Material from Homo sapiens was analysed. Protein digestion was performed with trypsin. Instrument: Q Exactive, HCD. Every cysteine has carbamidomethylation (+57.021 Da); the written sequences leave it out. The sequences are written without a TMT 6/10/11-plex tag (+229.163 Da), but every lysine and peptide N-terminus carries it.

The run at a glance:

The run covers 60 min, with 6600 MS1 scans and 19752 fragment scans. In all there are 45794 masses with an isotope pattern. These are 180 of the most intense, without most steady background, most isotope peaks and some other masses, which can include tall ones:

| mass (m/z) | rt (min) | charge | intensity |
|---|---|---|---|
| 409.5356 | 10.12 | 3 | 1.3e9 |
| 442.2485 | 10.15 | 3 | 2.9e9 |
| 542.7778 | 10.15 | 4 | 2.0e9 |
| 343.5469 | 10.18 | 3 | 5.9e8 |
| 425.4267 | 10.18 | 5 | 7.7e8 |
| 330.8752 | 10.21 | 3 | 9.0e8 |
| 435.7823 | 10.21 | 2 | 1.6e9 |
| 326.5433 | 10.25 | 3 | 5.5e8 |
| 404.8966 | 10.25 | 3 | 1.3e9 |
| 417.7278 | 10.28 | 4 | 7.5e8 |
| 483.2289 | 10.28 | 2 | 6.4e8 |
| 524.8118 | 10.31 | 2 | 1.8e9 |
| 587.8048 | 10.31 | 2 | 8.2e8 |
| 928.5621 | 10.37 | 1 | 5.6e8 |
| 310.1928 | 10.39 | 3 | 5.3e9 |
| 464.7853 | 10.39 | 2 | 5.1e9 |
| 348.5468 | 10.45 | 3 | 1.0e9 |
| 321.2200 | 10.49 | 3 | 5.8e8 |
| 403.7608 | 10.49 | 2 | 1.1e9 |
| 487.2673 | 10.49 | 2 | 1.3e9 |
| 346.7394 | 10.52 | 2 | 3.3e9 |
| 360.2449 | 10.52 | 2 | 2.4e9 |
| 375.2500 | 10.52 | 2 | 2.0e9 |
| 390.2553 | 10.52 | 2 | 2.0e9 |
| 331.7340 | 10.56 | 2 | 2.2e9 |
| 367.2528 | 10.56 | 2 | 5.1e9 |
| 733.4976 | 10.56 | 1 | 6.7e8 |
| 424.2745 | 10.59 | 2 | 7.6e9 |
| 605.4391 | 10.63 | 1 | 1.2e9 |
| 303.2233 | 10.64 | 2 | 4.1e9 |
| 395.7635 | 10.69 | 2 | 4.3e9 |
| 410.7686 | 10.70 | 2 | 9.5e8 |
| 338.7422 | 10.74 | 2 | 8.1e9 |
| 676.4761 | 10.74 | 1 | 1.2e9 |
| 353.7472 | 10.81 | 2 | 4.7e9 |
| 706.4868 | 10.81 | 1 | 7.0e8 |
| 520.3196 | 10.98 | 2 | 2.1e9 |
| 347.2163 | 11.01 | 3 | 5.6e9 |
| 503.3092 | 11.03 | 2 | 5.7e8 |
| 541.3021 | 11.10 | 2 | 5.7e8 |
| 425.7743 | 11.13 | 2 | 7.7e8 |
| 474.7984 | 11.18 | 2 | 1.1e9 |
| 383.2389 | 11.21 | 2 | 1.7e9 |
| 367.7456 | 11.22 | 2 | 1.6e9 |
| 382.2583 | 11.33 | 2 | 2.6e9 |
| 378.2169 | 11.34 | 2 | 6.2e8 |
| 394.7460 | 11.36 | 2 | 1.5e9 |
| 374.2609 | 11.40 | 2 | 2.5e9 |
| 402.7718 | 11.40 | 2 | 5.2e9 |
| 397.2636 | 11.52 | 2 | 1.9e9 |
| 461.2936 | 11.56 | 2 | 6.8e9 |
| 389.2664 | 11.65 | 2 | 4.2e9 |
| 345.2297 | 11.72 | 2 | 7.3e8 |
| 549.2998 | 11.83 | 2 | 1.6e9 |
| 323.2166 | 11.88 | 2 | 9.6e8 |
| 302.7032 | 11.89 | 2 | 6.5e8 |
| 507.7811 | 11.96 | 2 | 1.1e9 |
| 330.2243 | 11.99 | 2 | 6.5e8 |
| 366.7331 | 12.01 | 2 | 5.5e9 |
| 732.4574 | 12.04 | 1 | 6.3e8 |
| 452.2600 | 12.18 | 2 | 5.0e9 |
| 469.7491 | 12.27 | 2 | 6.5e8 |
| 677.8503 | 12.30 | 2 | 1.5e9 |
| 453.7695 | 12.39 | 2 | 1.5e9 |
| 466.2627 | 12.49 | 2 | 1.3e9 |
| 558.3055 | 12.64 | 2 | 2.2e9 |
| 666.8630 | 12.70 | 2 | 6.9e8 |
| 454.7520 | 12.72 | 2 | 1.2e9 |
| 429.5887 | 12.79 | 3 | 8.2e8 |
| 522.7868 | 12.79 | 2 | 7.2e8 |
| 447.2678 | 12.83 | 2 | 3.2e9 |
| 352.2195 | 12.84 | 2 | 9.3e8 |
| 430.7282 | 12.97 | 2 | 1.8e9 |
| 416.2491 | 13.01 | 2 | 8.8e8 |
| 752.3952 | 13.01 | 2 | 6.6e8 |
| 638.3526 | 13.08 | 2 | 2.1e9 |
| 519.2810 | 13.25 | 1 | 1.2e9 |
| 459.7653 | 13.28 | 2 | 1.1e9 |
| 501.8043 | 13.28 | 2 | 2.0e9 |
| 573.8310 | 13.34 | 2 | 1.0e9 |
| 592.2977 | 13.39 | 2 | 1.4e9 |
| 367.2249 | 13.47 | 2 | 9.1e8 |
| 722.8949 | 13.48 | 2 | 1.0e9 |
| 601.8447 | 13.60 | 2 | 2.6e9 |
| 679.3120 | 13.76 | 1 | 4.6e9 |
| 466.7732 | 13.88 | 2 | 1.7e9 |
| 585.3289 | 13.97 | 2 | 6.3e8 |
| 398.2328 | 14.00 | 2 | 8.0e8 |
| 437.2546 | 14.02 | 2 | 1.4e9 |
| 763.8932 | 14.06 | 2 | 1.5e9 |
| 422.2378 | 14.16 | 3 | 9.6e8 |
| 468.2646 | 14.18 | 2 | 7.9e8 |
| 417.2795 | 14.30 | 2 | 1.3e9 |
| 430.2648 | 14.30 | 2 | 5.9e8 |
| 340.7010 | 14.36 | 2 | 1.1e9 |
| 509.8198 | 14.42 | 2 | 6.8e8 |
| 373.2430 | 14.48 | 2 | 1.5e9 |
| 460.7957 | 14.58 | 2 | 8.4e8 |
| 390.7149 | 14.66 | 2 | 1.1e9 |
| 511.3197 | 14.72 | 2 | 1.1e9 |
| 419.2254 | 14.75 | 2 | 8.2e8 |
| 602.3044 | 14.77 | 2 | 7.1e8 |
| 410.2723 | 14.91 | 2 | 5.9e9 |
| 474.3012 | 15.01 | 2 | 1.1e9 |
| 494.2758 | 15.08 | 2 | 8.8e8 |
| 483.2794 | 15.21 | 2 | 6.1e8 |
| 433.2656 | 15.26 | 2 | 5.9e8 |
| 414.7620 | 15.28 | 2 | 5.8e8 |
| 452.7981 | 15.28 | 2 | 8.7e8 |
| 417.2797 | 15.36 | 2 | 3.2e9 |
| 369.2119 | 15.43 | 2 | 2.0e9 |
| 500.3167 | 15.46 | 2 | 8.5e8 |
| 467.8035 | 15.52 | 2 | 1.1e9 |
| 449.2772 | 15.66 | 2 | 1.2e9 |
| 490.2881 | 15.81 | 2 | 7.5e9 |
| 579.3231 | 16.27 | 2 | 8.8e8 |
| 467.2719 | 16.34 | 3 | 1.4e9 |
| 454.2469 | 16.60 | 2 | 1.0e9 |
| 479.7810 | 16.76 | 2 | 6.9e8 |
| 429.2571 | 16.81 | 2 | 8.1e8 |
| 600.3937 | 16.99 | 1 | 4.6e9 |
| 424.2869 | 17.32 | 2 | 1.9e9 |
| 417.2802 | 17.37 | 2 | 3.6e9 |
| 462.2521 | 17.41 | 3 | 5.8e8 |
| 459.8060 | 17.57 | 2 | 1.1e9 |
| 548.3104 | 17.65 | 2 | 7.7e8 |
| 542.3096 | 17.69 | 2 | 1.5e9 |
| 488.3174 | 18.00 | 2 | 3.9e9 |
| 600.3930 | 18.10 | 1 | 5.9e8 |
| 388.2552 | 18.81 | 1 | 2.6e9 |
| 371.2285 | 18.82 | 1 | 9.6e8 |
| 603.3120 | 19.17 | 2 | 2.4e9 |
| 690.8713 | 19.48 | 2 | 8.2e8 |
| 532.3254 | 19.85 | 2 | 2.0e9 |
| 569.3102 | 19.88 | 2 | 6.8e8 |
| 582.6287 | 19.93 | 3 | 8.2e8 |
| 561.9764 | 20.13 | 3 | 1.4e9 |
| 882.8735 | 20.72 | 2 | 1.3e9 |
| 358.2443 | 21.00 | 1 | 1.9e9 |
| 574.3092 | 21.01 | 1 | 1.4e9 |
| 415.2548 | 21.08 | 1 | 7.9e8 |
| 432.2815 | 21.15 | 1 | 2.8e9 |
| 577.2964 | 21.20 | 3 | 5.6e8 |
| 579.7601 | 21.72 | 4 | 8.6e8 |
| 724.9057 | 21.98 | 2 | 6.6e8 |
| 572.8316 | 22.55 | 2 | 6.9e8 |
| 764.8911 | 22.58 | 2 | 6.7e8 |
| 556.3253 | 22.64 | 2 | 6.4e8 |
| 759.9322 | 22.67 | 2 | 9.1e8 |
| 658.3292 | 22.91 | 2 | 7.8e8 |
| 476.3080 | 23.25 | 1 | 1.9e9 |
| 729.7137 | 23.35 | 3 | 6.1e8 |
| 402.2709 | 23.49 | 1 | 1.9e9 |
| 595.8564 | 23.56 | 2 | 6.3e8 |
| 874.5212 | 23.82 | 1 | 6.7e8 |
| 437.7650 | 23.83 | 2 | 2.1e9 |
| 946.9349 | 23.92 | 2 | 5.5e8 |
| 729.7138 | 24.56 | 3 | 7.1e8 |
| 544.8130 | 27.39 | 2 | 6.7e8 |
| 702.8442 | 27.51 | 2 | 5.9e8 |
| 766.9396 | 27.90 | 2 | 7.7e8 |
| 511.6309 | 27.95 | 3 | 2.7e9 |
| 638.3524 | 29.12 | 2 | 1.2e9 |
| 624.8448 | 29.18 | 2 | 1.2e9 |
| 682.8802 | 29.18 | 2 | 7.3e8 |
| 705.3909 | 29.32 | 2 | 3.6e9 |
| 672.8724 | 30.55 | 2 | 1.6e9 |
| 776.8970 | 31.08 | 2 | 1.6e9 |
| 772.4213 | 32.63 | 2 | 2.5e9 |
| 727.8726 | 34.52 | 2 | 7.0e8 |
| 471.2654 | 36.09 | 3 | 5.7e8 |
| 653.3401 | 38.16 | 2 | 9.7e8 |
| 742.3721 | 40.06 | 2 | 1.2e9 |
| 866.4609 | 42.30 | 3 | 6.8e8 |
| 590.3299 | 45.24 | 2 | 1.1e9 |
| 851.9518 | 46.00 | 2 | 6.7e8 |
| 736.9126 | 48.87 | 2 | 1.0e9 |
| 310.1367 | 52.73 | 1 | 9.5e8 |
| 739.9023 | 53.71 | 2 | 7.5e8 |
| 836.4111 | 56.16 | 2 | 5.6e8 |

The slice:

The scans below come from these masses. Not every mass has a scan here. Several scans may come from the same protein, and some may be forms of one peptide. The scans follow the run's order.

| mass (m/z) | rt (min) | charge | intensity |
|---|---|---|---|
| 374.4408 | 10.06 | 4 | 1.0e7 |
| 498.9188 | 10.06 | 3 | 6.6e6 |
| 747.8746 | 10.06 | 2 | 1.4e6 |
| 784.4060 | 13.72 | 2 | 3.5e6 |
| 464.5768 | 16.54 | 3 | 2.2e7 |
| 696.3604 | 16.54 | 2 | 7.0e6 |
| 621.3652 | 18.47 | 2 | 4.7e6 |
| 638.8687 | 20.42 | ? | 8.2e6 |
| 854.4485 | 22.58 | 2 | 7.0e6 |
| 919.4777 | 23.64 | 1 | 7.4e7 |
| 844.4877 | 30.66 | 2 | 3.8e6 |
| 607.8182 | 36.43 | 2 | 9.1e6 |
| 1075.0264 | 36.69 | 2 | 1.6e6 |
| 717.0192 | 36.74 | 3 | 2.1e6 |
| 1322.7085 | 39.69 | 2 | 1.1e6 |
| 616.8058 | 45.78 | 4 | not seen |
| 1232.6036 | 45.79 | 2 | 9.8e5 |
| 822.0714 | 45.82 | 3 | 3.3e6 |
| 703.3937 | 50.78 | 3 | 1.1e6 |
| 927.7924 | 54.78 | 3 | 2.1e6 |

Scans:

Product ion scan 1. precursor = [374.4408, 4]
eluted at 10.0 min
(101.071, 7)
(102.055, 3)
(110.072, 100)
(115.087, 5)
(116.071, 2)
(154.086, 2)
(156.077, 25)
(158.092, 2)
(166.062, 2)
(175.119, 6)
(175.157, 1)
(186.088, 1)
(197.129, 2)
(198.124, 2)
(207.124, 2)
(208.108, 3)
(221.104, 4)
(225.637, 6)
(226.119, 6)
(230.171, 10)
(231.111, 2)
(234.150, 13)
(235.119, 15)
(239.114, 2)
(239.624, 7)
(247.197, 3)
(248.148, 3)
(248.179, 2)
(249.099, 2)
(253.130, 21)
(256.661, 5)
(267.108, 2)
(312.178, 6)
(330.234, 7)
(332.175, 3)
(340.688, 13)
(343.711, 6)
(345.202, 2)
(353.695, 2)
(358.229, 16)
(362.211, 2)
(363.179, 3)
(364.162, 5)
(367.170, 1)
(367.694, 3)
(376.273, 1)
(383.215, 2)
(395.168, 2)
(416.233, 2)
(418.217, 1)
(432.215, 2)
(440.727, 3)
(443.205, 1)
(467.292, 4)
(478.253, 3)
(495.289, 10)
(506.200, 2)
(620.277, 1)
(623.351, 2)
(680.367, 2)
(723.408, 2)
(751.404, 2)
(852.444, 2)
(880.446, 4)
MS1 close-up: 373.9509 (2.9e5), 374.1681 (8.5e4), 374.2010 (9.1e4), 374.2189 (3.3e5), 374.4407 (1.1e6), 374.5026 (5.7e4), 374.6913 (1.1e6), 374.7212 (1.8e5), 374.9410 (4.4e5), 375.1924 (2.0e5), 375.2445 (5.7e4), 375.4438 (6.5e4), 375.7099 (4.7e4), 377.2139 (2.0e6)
Proposed peptides:
#1 QHQGAEHPQPH: 99%
Ion assignments:
156.08 y1
253.13 y2
239.62 y4^2
358.23 b1
495.29 b2
248.15 b2^2
623.35 b3
312.18 b3^2
680.37 b4
340.69 b4^2
751.40 b5
880.45 b6
440.73 b6^2
235.12 y2-18
363.18 y3-18
364.16 y3-17
231.11 y4-17^2
332.18 b4-17^2
367.69 b5-17^2
432.22 b6-17^2
330.23 a1
467.29 a2
723.41 a5
158.09 QG-28 internal
186.09 QG internal
198.12 PQ-28 internal
226.12 PQ internal
239.11 EH-28 internal
249.10 EH-18 internal
267.11 EH internal
395.17 GAEH internal
101.07 immonium Q
102.06 immonium E
110.07 immonium H
230.17 tag ion

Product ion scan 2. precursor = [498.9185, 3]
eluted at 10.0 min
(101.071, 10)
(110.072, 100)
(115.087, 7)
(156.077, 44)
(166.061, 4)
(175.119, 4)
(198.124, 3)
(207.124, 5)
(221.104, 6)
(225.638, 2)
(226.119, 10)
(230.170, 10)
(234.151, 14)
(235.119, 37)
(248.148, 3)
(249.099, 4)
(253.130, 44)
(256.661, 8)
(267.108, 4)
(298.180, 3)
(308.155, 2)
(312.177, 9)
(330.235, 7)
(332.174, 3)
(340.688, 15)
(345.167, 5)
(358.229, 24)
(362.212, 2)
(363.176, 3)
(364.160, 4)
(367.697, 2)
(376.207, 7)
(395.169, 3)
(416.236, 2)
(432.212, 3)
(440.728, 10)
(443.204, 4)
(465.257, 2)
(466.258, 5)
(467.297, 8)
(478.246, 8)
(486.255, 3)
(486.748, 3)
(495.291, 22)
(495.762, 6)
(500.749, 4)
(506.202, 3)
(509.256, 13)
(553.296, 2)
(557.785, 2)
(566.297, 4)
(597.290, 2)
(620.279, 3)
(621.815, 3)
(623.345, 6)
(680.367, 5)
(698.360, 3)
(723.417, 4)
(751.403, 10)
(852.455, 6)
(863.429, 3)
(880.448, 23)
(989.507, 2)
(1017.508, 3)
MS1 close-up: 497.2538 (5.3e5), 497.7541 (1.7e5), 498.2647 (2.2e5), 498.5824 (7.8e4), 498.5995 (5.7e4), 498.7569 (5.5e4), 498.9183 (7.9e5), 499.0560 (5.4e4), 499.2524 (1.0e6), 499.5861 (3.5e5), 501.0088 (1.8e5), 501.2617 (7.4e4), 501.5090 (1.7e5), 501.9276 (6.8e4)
Same neutral mass as scan 1, in a different charge state and at about the same time. Shared peaks include that scan's b3^2, b4, b4^2, b5, b6, b6^2, y1 and y2.
Proposed peptides:
#1 QHQGAEHPQPH: 99%
Ion assignments:
156.08 y1
253.13 y2
478.25 y4
308.16 y5^2
358.23 b1
495.29 b2
248.15 b2^2
623.35 b3
312.18 b3^2
680.37 b4
340.69 b4^2
751.40 b5
376.21 b5^2
880.45 b6
440.73 b6^2
1017.51 b7
509.26 b7^2
557.79 b8^2
621.82 b9^2
235.12 y2-18
363.18 y3-18
364.16 y3-17
332.17 b4-17^2
367.70 b5-17^2
863.43 b6-17
432.21 b6-17^2
500.75 b7-17^2
330.24 a1
467.30 a2
852.46 a6
989.51 a7
198.12 PQ-28 internal
226.12 PQ internal
249.10 EH-18 internal
267.11 EH internal
395.17 GAEH internal
101.07 immonium Q
110.07 immonium H
230.17 tag ion

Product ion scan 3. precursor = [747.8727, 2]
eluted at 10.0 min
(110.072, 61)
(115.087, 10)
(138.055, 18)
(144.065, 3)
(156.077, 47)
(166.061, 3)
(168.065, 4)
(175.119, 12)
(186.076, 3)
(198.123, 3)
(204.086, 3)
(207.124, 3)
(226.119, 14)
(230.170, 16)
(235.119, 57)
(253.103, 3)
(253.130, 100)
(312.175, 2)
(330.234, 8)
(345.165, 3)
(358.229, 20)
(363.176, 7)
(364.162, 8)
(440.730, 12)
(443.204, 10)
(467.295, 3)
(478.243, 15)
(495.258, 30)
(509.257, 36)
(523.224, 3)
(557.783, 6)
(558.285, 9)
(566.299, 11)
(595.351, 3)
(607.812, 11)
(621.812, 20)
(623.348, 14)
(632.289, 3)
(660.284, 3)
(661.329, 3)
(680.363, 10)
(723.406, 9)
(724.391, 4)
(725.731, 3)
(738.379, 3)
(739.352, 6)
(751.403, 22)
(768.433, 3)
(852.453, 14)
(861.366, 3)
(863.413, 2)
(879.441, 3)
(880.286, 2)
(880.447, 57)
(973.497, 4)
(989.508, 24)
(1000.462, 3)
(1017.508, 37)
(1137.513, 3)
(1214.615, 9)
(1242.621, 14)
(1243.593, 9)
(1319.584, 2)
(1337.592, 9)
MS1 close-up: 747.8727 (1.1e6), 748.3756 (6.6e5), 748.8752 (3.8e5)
The same neutral mass as scan 2, in a different charge state and at about the same time. The peaks in common include scan 2's b6^2, b7, b7^2, b8^2, b9^2, y1, y2 and y4.
Proposed peptides:
#1 QHQGAEHPQPH: 99%
Ion assignments:
156.08 y1
253.13 y2
478.24 y4
1000.46 y9
1137.51 y10
358.23 b1
623.35 b3
680.36 b4
751.40 b5
880.45 b6
440.73 b6^2
1017.51 b7
509.26 b7^2
557.78 b8^2
1242.62 b9
621.81 b9^2
235.12 y2-18
363.18 y3-18
364.16 y3-17
863.41 b6-17
661.33 b10-18^2
330.23 a1
467.30 a2
595.35 a3
723.41 a5
852.45 a6
989.51 a7
739.35 p-17^2
198.12 PQ-28 internal
226.12 PQ internal
110.07 immonium H
230.17 tag ion
558.29 b8^2 iso1

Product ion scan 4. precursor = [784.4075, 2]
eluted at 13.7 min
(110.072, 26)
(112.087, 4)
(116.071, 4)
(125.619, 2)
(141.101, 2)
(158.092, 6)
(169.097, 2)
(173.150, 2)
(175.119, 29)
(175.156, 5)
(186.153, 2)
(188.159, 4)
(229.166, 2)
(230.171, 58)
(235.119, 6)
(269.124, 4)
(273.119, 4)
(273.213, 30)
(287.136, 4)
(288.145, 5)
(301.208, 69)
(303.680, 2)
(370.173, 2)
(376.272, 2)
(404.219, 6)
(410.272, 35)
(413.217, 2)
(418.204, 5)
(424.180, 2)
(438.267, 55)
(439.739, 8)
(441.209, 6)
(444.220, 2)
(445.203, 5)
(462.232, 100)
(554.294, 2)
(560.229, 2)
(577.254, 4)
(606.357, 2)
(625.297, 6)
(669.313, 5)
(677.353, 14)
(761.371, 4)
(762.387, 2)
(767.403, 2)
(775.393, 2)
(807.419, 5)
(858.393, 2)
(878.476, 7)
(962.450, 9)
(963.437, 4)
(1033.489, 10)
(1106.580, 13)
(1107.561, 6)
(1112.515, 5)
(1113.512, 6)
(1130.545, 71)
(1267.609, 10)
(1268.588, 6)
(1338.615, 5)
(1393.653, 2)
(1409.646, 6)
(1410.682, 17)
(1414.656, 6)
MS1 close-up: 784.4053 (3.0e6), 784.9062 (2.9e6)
Proposed peptides:
#1 AHPASNAIDGTER: 99%
Ion assignments:
175.12 y1
462.23 y4
577.25 y5
962.45 y9
1033.49 y10
1130.55 y11
1267.61 y12
301.21 b1
438.27 b2
606.36 b4
404.22 b6^2
878.48 b7
439.74 b7^2
1106.58 b9
158.09 y1-17
287.14 y2-17
444.22 y4-18
445.20 y4-17
560.23 y5-17
858.39 y8-17
1113.51 y11-17
625.30 y12-18^2
273.21 a1
410.27 a2
775.39 p-18^2
141.10 PA-28 internal
169.10 PA internal
235.12 HP internal
273.12 ASN internal
370.17 PASN internal
441.21 PASNA internal
554.29 PASNAI internal
110.07 immonium H
112.09 immonium R-17
230.17 tag ion

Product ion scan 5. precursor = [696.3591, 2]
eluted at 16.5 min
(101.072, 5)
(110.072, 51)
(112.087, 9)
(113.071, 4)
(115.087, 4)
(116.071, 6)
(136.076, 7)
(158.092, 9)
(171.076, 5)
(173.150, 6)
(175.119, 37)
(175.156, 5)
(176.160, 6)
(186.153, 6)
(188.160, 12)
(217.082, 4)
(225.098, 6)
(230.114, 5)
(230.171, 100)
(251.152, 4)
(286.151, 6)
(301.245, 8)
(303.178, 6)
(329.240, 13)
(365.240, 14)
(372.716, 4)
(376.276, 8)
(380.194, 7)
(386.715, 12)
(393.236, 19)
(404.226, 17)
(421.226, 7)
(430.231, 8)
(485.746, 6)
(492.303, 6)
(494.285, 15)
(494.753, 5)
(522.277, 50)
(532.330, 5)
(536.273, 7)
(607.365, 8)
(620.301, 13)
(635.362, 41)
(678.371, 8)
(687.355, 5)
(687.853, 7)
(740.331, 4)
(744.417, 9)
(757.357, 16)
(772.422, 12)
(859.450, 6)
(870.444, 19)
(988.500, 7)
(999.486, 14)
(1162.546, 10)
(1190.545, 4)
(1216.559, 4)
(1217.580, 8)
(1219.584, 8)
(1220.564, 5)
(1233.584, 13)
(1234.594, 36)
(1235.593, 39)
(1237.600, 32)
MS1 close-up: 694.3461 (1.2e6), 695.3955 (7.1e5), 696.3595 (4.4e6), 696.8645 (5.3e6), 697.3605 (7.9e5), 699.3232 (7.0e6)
Proposed peptides:
#1 YELHSETQR: 99%
Ion assignments:
175.12 y1
303.18 y2
404.23 y3
620.30 y5
757.36 y6
870.44 y7
999.49 y8
393.24 b1
522.28 b2
635.36 b3
772.42 b4
386.72 b4^2
859.45 b5
430.23 b5^2
988.50 b6
494.75 b6^2
158.09 y1-17
286.15 y2-17
740.33 y6-17
421.23 b5-18^2
485.75 b6-18^2
536.27 b7-18^2
365.24 a1
494.29 a2
607.37 a3
687.36 p-18^2
687.85 p-17^2
217.08 SE internal
225.10 HS internal
230.11 TQ internal
251.15 LH internal
380.19 ELH internal
101.07 immonium Q
110.07 immonium H
112.09 immonium R-17
136.08 immonium Y
230.17 tag ion

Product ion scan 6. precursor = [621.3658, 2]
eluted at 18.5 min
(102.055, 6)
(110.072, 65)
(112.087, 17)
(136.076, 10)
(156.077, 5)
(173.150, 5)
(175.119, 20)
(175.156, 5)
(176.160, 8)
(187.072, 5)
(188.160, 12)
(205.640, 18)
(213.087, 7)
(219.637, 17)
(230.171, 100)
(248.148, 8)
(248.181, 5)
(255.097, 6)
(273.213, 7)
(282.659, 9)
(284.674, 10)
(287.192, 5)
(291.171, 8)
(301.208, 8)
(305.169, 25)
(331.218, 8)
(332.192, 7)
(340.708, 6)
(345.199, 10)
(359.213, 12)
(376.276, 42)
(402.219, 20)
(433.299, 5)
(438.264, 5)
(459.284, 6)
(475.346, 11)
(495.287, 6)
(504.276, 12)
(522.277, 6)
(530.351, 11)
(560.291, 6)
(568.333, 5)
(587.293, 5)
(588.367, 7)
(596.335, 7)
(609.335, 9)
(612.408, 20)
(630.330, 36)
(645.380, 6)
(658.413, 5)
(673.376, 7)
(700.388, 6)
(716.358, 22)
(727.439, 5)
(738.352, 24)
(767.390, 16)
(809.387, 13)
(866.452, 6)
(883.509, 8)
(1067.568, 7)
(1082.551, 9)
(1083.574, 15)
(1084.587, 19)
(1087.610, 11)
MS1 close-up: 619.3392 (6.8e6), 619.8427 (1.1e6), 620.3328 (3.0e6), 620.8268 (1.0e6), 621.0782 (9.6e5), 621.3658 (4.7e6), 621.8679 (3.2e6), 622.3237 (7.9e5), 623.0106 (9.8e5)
Proposed peptides:
#1 GDIDHVK: 99%
Ion assignments:
376.28 y1
475.35 y2
612.41 y3
287.19 b1
402.22 b2
630.33 b4
767.39 b5
866.45 b6
110.07 immonium H
230.17 tag ion

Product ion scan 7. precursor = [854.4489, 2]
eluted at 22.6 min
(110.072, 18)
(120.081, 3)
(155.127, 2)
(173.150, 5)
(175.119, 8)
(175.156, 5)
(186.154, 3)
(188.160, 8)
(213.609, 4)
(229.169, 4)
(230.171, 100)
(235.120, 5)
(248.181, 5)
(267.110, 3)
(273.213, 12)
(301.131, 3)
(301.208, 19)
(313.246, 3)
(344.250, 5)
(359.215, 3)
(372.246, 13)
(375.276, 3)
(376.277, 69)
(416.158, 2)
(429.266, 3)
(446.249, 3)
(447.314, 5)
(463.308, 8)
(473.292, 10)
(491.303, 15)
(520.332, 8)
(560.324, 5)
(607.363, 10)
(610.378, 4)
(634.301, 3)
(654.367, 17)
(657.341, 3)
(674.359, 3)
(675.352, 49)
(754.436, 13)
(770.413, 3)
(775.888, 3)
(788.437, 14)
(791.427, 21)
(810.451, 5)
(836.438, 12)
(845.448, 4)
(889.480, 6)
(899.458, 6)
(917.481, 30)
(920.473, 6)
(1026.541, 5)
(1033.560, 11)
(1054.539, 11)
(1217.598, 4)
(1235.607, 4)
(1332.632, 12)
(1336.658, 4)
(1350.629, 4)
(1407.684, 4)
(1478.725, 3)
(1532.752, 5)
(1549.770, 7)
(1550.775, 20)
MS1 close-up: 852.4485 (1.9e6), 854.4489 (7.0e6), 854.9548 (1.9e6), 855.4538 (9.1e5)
Proposed peptides:
#1 AATSDLEHYDK: 90%
Ion assignments:
376.28 y1
491.30 y2
654.37 y3
791.43 y4
920.47 y5
1033.56 y6
1235.61 y8
1336.66 y9
1407.68 y10
301.21 b1
372.25 b2
473.29 b3
560.32 b4
675.35 b5
788.44 b6
917.48 b7
1054.54 b8
1217.60 b9
1332.63 b10
657.34 b5-18
899.46 b7-18
273.21 a1
344.25 a2
889.48 a7
1026.54 a8
845.45 p-18^2
267.11 EH internal
301.13 HY internal
416.16 HYD internal
110.07 immonium H
230.17 tag ion

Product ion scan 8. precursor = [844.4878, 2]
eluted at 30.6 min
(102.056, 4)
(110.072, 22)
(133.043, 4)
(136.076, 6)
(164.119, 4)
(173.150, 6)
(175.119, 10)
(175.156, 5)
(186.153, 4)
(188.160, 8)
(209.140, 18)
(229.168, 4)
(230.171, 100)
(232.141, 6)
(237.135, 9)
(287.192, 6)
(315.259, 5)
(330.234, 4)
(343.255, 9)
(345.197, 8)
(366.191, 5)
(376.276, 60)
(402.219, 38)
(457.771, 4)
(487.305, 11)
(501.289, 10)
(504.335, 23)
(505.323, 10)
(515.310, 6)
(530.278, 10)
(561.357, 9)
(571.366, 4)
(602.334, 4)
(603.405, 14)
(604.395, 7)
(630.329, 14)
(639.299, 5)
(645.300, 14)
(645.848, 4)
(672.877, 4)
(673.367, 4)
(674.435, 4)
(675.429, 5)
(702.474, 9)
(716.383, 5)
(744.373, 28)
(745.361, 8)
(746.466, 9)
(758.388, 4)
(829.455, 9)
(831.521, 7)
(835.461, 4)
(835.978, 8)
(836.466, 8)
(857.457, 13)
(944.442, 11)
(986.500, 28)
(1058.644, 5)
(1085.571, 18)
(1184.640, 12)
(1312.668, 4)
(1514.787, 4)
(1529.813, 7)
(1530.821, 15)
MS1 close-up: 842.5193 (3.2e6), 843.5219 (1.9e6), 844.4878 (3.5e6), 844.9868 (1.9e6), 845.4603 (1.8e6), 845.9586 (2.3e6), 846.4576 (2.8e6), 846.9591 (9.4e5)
Proposed peptides:
#1 GDVENIEVVQK: 99%
Ion assignments:
376.28 y1
504.34 y2
603.41 y3
702.47 y4
831.52 y5
1058.64 y7
287.19 b1
402.22 b2
501.29 b3
630.33 b4
744.37 b5
857.46 b6
986.50 b7
1085.57 b8
1184.64 b9
487.31 y2-17
602.33 a4
716.38 a5
835.98 p-17^2
102.06 immonium E
230.17 tag ion

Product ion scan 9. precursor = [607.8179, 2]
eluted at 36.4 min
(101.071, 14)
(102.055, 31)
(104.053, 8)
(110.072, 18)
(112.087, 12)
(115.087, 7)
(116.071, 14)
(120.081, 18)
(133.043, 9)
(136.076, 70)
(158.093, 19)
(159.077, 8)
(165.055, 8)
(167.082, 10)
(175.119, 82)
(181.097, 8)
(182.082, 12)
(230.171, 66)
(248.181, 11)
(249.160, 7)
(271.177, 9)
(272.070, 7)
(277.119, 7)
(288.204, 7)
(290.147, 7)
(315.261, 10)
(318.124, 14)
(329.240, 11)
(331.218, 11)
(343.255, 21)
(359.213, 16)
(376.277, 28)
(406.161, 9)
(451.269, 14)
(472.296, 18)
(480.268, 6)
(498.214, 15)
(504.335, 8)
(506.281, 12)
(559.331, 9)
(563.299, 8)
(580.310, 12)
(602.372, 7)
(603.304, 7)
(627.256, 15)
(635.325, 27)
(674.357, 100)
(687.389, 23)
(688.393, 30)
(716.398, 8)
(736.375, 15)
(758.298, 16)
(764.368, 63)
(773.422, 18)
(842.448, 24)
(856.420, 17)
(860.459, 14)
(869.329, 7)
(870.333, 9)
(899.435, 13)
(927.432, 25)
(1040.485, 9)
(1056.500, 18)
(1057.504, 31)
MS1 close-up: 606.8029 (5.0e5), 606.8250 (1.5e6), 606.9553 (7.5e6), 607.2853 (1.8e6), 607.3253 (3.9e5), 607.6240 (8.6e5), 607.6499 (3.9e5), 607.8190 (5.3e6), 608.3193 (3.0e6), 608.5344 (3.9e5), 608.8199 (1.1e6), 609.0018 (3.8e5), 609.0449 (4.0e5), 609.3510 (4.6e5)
Proposed peptides:
#1 EFEEYIR: 99%
Ion assignments:
175.12 y1
288.20 y2
451.27 y3
580.31 y4
856.42 y6
359.21 b1
506.28 b2
635.33 b3
764.37 b4
927.43 b5
158.09 y1-17
271.18 y2-17
331.22 a1
736.38 a4
899.44 a5
406.16 FEE internal
102.06 immonium E
112.09 immonium R-17
120.08 immonium F
136.08 immonium Y
230.17 tag ion
Likely also present: LESDVSAQMEYCR/3 at m/z 606.29, with b2 472.30, y3 498.21, b3 559.33, y4 627.26, b4 674.36, y5 758.30, b5 773.42, b6 860.46

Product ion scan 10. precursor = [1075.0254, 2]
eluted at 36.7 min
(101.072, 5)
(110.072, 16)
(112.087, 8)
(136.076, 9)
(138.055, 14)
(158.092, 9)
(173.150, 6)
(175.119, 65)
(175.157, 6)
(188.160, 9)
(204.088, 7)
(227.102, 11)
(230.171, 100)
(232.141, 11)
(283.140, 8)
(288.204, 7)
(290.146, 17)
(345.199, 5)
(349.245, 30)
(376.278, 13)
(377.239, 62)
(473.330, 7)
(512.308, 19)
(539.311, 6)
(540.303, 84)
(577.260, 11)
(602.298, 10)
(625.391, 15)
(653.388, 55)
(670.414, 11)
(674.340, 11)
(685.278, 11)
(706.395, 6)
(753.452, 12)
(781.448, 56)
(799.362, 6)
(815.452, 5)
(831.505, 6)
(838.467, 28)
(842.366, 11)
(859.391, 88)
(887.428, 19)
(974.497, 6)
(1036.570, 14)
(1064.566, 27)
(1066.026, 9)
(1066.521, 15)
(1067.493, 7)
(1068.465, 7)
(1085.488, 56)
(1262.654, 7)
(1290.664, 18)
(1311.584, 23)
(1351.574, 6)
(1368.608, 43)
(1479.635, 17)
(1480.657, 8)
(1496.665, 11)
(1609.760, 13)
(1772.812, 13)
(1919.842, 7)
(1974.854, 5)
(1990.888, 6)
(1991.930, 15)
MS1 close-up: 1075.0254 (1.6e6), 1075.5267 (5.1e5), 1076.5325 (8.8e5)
Proposed peptides:
#1 FYLQGPEPEPGQGTEDR: 99%
Ion assignments:
175.12 y1
290.15 y2
577.26 y5
859.39 y8
1085.49 y10
1311.58 y12
1368.61 y13
1496.67 y14
1609.76 y15
1772.81 y16
377.24 b1
540.30 b2
653.39 b3
781.45 b4
838.47 b5
1064.57 b7
1290.66 b9
158.09 y1-17
842.37 y8-17
1068.47 y10-17
1351.57 y13-17
1479.64 y14-17
349.25 a1
512.31 a2
625.39 a3
753.45 a4
1036.57 a7
1066.03 p-18^2
1066.52 p-17^2
227.10 PE internal
283.14 QGP internal
101.07 immonium Q
112.09 immonium R-17
136.08 immonium Y
230.17 tag ion

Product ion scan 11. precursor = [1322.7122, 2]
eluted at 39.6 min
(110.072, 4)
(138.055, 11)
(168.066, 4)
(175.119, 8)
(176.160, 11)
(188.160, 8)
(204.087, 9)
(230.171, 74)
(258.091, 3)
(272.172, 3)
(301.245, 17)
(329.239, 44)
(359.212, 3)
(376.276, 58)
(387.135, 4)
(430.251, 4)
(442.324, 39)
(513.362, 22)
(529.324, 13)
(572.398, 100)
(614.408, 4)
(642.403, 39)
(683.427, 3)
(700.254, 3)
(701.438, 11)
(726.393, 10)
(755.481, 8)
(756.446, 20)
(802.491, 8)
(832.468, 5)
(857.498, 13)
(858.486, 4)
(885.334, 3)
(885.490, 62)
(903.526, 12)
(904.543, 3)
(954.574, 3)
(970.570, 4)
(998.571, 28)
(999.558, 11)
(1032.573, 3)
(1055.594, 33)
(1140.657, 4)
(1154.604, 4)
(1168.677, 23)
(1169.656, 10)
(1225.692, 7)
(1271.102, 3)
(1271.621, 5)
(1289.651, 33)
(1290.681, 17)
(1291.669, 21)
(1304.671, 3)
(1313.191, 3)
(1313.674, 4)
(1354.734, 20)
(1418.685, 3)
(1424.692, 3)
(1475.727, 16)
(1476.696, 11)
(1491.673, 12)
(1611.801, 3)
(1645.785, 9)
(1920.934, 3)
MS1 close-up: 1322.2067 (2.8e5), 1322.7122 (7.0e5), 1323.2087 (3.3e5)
Proposed peptides: no confident match

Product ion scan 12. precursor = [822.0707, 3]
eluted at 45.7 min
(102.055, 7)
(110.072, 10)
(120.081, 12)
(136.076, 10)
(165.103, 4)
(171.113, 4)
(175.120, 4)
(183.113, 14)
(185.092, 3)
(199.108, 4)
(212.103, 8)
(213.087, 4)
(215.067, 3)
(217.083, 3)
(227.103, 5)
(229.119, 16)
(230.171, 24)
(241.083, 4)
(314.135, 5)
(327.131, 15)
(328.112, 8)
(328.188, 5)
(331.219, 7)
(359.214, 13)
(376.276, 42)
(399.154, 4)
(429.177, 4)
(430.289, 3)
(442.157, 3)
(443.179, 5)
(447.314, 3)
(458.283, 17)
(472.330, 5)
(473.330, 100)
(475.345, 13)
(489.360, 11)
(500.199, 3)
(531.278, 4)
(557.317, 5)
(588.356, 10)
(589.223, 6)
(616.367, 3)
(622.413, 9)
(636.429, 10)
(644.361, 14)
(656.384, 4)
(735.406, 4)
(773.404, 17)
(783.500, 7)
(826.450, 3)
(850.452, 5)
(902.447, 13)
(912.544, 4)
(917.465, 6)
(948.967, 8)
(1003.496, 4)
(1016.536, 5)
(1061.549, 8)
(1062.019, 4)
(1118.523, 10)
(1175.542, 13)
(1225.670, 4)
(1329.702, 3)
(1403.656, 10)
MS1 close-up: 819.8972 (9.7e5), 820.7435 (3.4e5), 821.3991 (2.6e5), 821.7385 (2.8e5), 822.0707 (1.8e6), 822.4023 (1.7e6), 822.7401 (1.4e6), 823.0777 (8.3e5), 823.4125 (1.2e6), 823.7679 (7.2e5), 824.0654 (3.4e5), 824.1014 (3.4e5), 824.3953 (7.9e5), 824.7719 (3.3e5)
Proposed peptides:
#1 EVWEETDGLDPNDFDPK: 99%
Ion assignments:
376.28 y1
473.33 y2
588.36 y3
850.45 y5
1061.55 y7
531.28 y7^2
359.21 b1
458.28 b2
644.36 b3
773.40 b4
902.45 b5
1003.50 b6
1118.52 b7
1175.54 b8
1403.66 b10
331.22 a1
430.29 a2
616.37 a3
171.11 GL internal
185.09 DP-28 internal
212.10 PN internal
213.09 DP internal
217.08 TD internal
229.12 LD internal
327.13 DPN internal
442.16 DPND internal
589.22 PNDFD internal
102.06 immonium E
120.08 immonium F
230.17 tag ion

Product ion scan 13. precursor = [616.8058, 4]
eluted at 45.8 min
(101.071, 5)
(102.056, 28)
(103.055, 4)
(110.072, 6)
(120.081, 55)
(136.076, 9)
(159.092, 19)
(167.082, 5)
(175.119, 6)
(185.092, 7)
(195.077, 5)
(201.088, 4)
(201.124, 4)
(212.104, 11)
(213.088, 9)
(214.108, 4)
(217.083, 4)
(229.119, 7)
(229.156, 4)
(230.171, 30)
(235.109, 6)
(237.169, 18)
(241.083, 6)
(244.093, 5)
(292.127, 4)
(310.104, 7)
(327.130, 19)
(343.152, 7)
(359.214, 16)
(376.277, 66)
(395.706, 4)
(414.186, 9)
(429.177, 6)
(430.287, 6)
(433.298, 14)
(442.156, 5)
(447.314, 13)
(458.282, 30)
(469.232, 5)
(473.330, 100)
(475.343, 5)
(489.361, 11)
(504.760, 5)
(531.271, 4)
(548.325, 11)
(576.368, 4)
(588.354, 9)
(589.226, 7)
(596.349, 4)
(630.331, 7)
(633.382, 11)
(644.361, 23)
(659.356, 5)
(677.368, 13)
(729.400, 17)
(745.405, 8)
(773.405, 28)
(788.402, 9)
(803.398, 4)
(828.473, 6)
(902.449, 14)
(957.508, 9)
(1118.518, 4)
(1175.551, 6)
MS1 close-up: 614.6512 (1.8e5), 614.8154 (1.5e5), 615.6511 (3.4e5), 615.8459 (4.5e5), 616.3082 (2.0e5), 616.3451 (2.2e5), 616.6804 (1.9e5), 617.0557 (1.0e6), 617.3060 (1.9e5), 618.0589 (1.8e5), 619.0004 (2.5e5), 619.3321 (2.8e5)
The same neutral mass as scan 12, in a different charge state and at about the same time. Recurring here: scan 12's b3, b4, b5, b7, b8, y1, y2 and y3.
Proposed peptides:
#1 EVWEETDGLDPNDFDPK: 99%
Ion assignments:
376.28 y1
473.33 y2
237.17 y2^2
588.35 y3
359.21 b1
458.28 b2
644.36 b3
773.41 b4
902.45 b5
1118.52 b7
1175.55 b8
430.29 a2
745.41 a4
185.09 DP-28 internal
201.12 LD-28 internal
212.10 PN internal
213.09 DP internal
217.08 TD internal
229.12 LD internal
327.13 DPN internal
442.16 DPND internal
589.23 PNDFD internal
102.06 immonium E
120.08 immonium F
159.09 immonium W
230.17 tag ion

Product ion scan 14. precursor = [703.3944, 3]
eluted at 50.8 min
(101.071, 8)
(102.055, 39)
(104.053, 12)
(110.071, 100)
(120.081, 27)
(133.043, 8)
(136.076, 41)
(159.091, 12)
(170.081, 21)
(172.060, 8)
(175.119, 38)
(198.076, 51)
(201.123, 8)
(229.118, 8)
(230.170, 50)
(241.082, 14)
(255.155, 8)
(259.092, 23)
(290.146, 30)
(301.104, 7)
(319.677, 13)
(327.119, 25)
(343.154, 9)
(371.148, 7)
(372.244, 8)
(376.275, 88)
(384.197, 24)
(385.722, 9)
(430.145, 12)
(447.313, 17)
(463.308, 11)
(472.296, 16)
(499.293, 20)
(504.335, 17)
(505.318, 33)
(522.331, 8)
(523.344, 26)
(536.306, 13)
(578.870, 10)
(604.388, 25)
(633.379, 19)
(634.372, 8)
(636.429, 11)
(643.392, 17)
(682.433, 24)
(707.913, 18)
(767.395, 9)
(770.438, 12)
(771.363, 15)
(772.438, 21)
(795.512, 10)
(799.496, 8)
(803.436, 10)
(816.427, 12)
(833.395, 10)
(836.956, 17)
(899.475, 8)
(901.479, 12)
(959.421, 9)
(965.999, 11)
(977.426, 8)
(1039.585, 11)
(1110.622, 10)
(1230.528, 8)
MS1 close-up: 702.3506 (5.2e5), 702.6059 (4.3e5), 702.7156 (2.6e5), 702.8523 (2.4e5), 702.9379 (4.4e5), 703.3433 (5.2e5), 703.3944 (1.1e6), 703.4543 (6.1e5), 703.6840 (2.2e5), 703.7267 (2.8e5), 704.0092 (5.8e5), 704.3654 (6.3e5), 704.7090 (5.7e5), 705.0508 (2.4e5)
Proposed peptides:
#1 LEPIIEDAVEHEQK: 99%
Ion assignments:
376.28 y1
504.34 y2
633.38 y3
770.44 y4
385.72 y4^2
899.48 y5
472.30 b2
682.43 b4
795.51 b5
1039.59 b7
1110.62 b8
101.07 immonium Q
102.06 immonium E
110.07 immonium H
230.17 tag ion

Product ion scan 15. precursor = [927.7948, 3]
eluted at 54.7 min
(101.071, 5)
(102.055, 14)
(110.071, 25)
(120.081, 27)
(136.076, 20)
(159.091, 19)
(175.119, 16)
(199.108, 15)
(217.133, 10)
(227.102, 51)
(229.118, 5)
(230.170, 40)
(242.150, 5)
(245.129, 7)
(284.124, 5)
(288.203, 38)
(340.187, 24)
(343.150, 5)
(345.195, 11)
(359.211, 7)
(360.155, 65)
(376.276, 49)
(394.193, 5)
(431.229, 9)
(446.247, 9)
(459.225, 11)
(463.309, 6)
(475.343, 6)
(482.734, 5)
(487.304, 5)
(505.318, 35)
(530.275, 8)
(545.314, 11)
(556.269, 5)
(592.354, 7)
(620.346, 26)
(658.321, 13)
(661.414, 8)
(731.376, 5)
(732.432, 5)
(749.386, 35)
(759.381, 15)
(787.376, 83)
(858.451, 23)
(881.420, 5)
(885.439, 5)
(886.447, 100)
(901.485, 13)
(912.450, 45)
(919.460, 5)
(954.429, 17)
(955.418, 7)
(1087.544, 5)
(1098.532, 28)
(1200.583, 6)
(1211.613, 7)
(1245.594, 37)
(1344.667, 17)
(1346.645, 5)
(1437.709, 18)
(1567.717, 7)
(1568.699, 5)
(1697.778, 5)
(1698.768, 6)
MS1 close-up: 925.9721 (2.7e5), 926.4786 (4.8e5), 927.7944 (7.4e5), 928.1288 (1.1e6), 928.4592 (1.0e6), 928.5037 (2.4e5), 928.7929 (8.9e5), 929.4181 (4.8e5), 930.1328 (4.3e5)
Proposed peptides:
#1 EGNQEVPFDVPELWYEDEK: 99%
Ion assignments:
376.28 y1
505.32 y2
620.35 y3
749.39 y4
912.45 y5
1098.53 y6
1211.61 y7
1437.71 y9
359.21 b1
530.28 b3
787.38 b5
886.45 b6
1245.59 b9
1344.67 b10
487.30 y2-18
731.38 y4-18
759.38 a5
858.45 a6
199.11 PE-28 internal
217.13 PF-28 internal
227.10 PE internal
229.12 EV internal
245.13 PF internal
340.19 PEL internal
360.16 PFD internal
459.23 VPFD internal
101.07 immonium Q
102.06 immonium E
120.08 immonium F
136.08 immonium Y
159.09 immonium W
230.17 tag ion

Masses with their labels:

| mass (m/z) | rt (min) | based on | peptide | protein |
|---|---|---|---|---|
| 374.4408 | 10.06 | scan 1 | QHQGAEHPQPH | LAMA5 |
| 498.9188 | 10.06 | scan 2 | QHQGAEHPQPH | LAMA5 |
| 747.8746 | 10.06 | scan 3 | QHQGAEHPQPH | LAMA5 |
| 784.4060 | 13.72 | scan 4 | AHPASNAIDGTER | LAMA5 |
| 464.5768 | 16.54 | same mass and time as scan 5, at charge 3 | YELHSETQR | LAMA5 |
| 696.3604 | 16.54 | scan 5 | YELHSETQR | LAMA5 |
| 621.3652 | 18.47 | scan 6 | GDIDHVK | LRPPRC |
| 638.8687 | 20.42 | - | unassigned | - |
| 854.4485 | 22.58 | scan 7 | AATSDLEHYDK | NUCB2 |
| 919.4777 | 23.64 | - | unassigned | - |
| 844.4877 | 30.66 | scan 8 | GDVENIEVVQK | LRPPRC |
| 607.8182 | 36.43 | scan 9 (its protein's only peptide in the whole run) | EFEEYIR | TCERG1 (rests on one peptide) |
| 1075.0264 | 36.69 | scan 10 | FYLQGPEPEPGQGTEDR | LAMA5 |
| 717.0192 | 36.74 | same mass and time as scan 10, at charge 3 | FYLQGPEPEPGQGTEDR | LAMA5 |
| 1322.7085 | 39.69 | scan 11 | unassigned | - |
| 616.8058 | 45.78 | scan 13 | EVWEETDGLDPNDFDPK | NUCB2 |
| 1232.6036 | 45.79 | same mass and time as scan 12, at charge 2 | EVWEETDGLDPNDFDPK | NUCB2 |
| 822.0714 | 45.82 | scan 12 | EVWEETDGLDPNDFDPK | NUCB2 |
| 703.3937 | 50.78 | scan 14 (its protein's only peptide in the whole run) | LEPIIEDAVEHEQK | UBP1 (rests on one peptide) |
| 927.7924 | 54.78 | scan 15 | EGNQEVPFDVPELWYEDEK | LRPPRC |

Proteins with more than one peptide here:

- Scans 1, 2, 3, 4, 5 and 10: 4 peptides of Laminin subunit alpha-5 (LAMA5, O15230). These scans cover residues 114-126, 1714-1722, 2764-2780 and 3455-3465 of its 3695 residues.
- Scans 6, 8 and 15: 3 peptides of Leucine-rich PPR motif-containing protein, mitochondrial (LRPPRC, P42704). These scans cover residues 281-287, 1002-1020 and 1153-1163 of its 1394 residues.
- Scans 7, 12 and 13: 2 peptides of Nucleobindin-2 (NUCB2, P80303). These scans cover residues 161-171 and 231-247 of its 420 residues.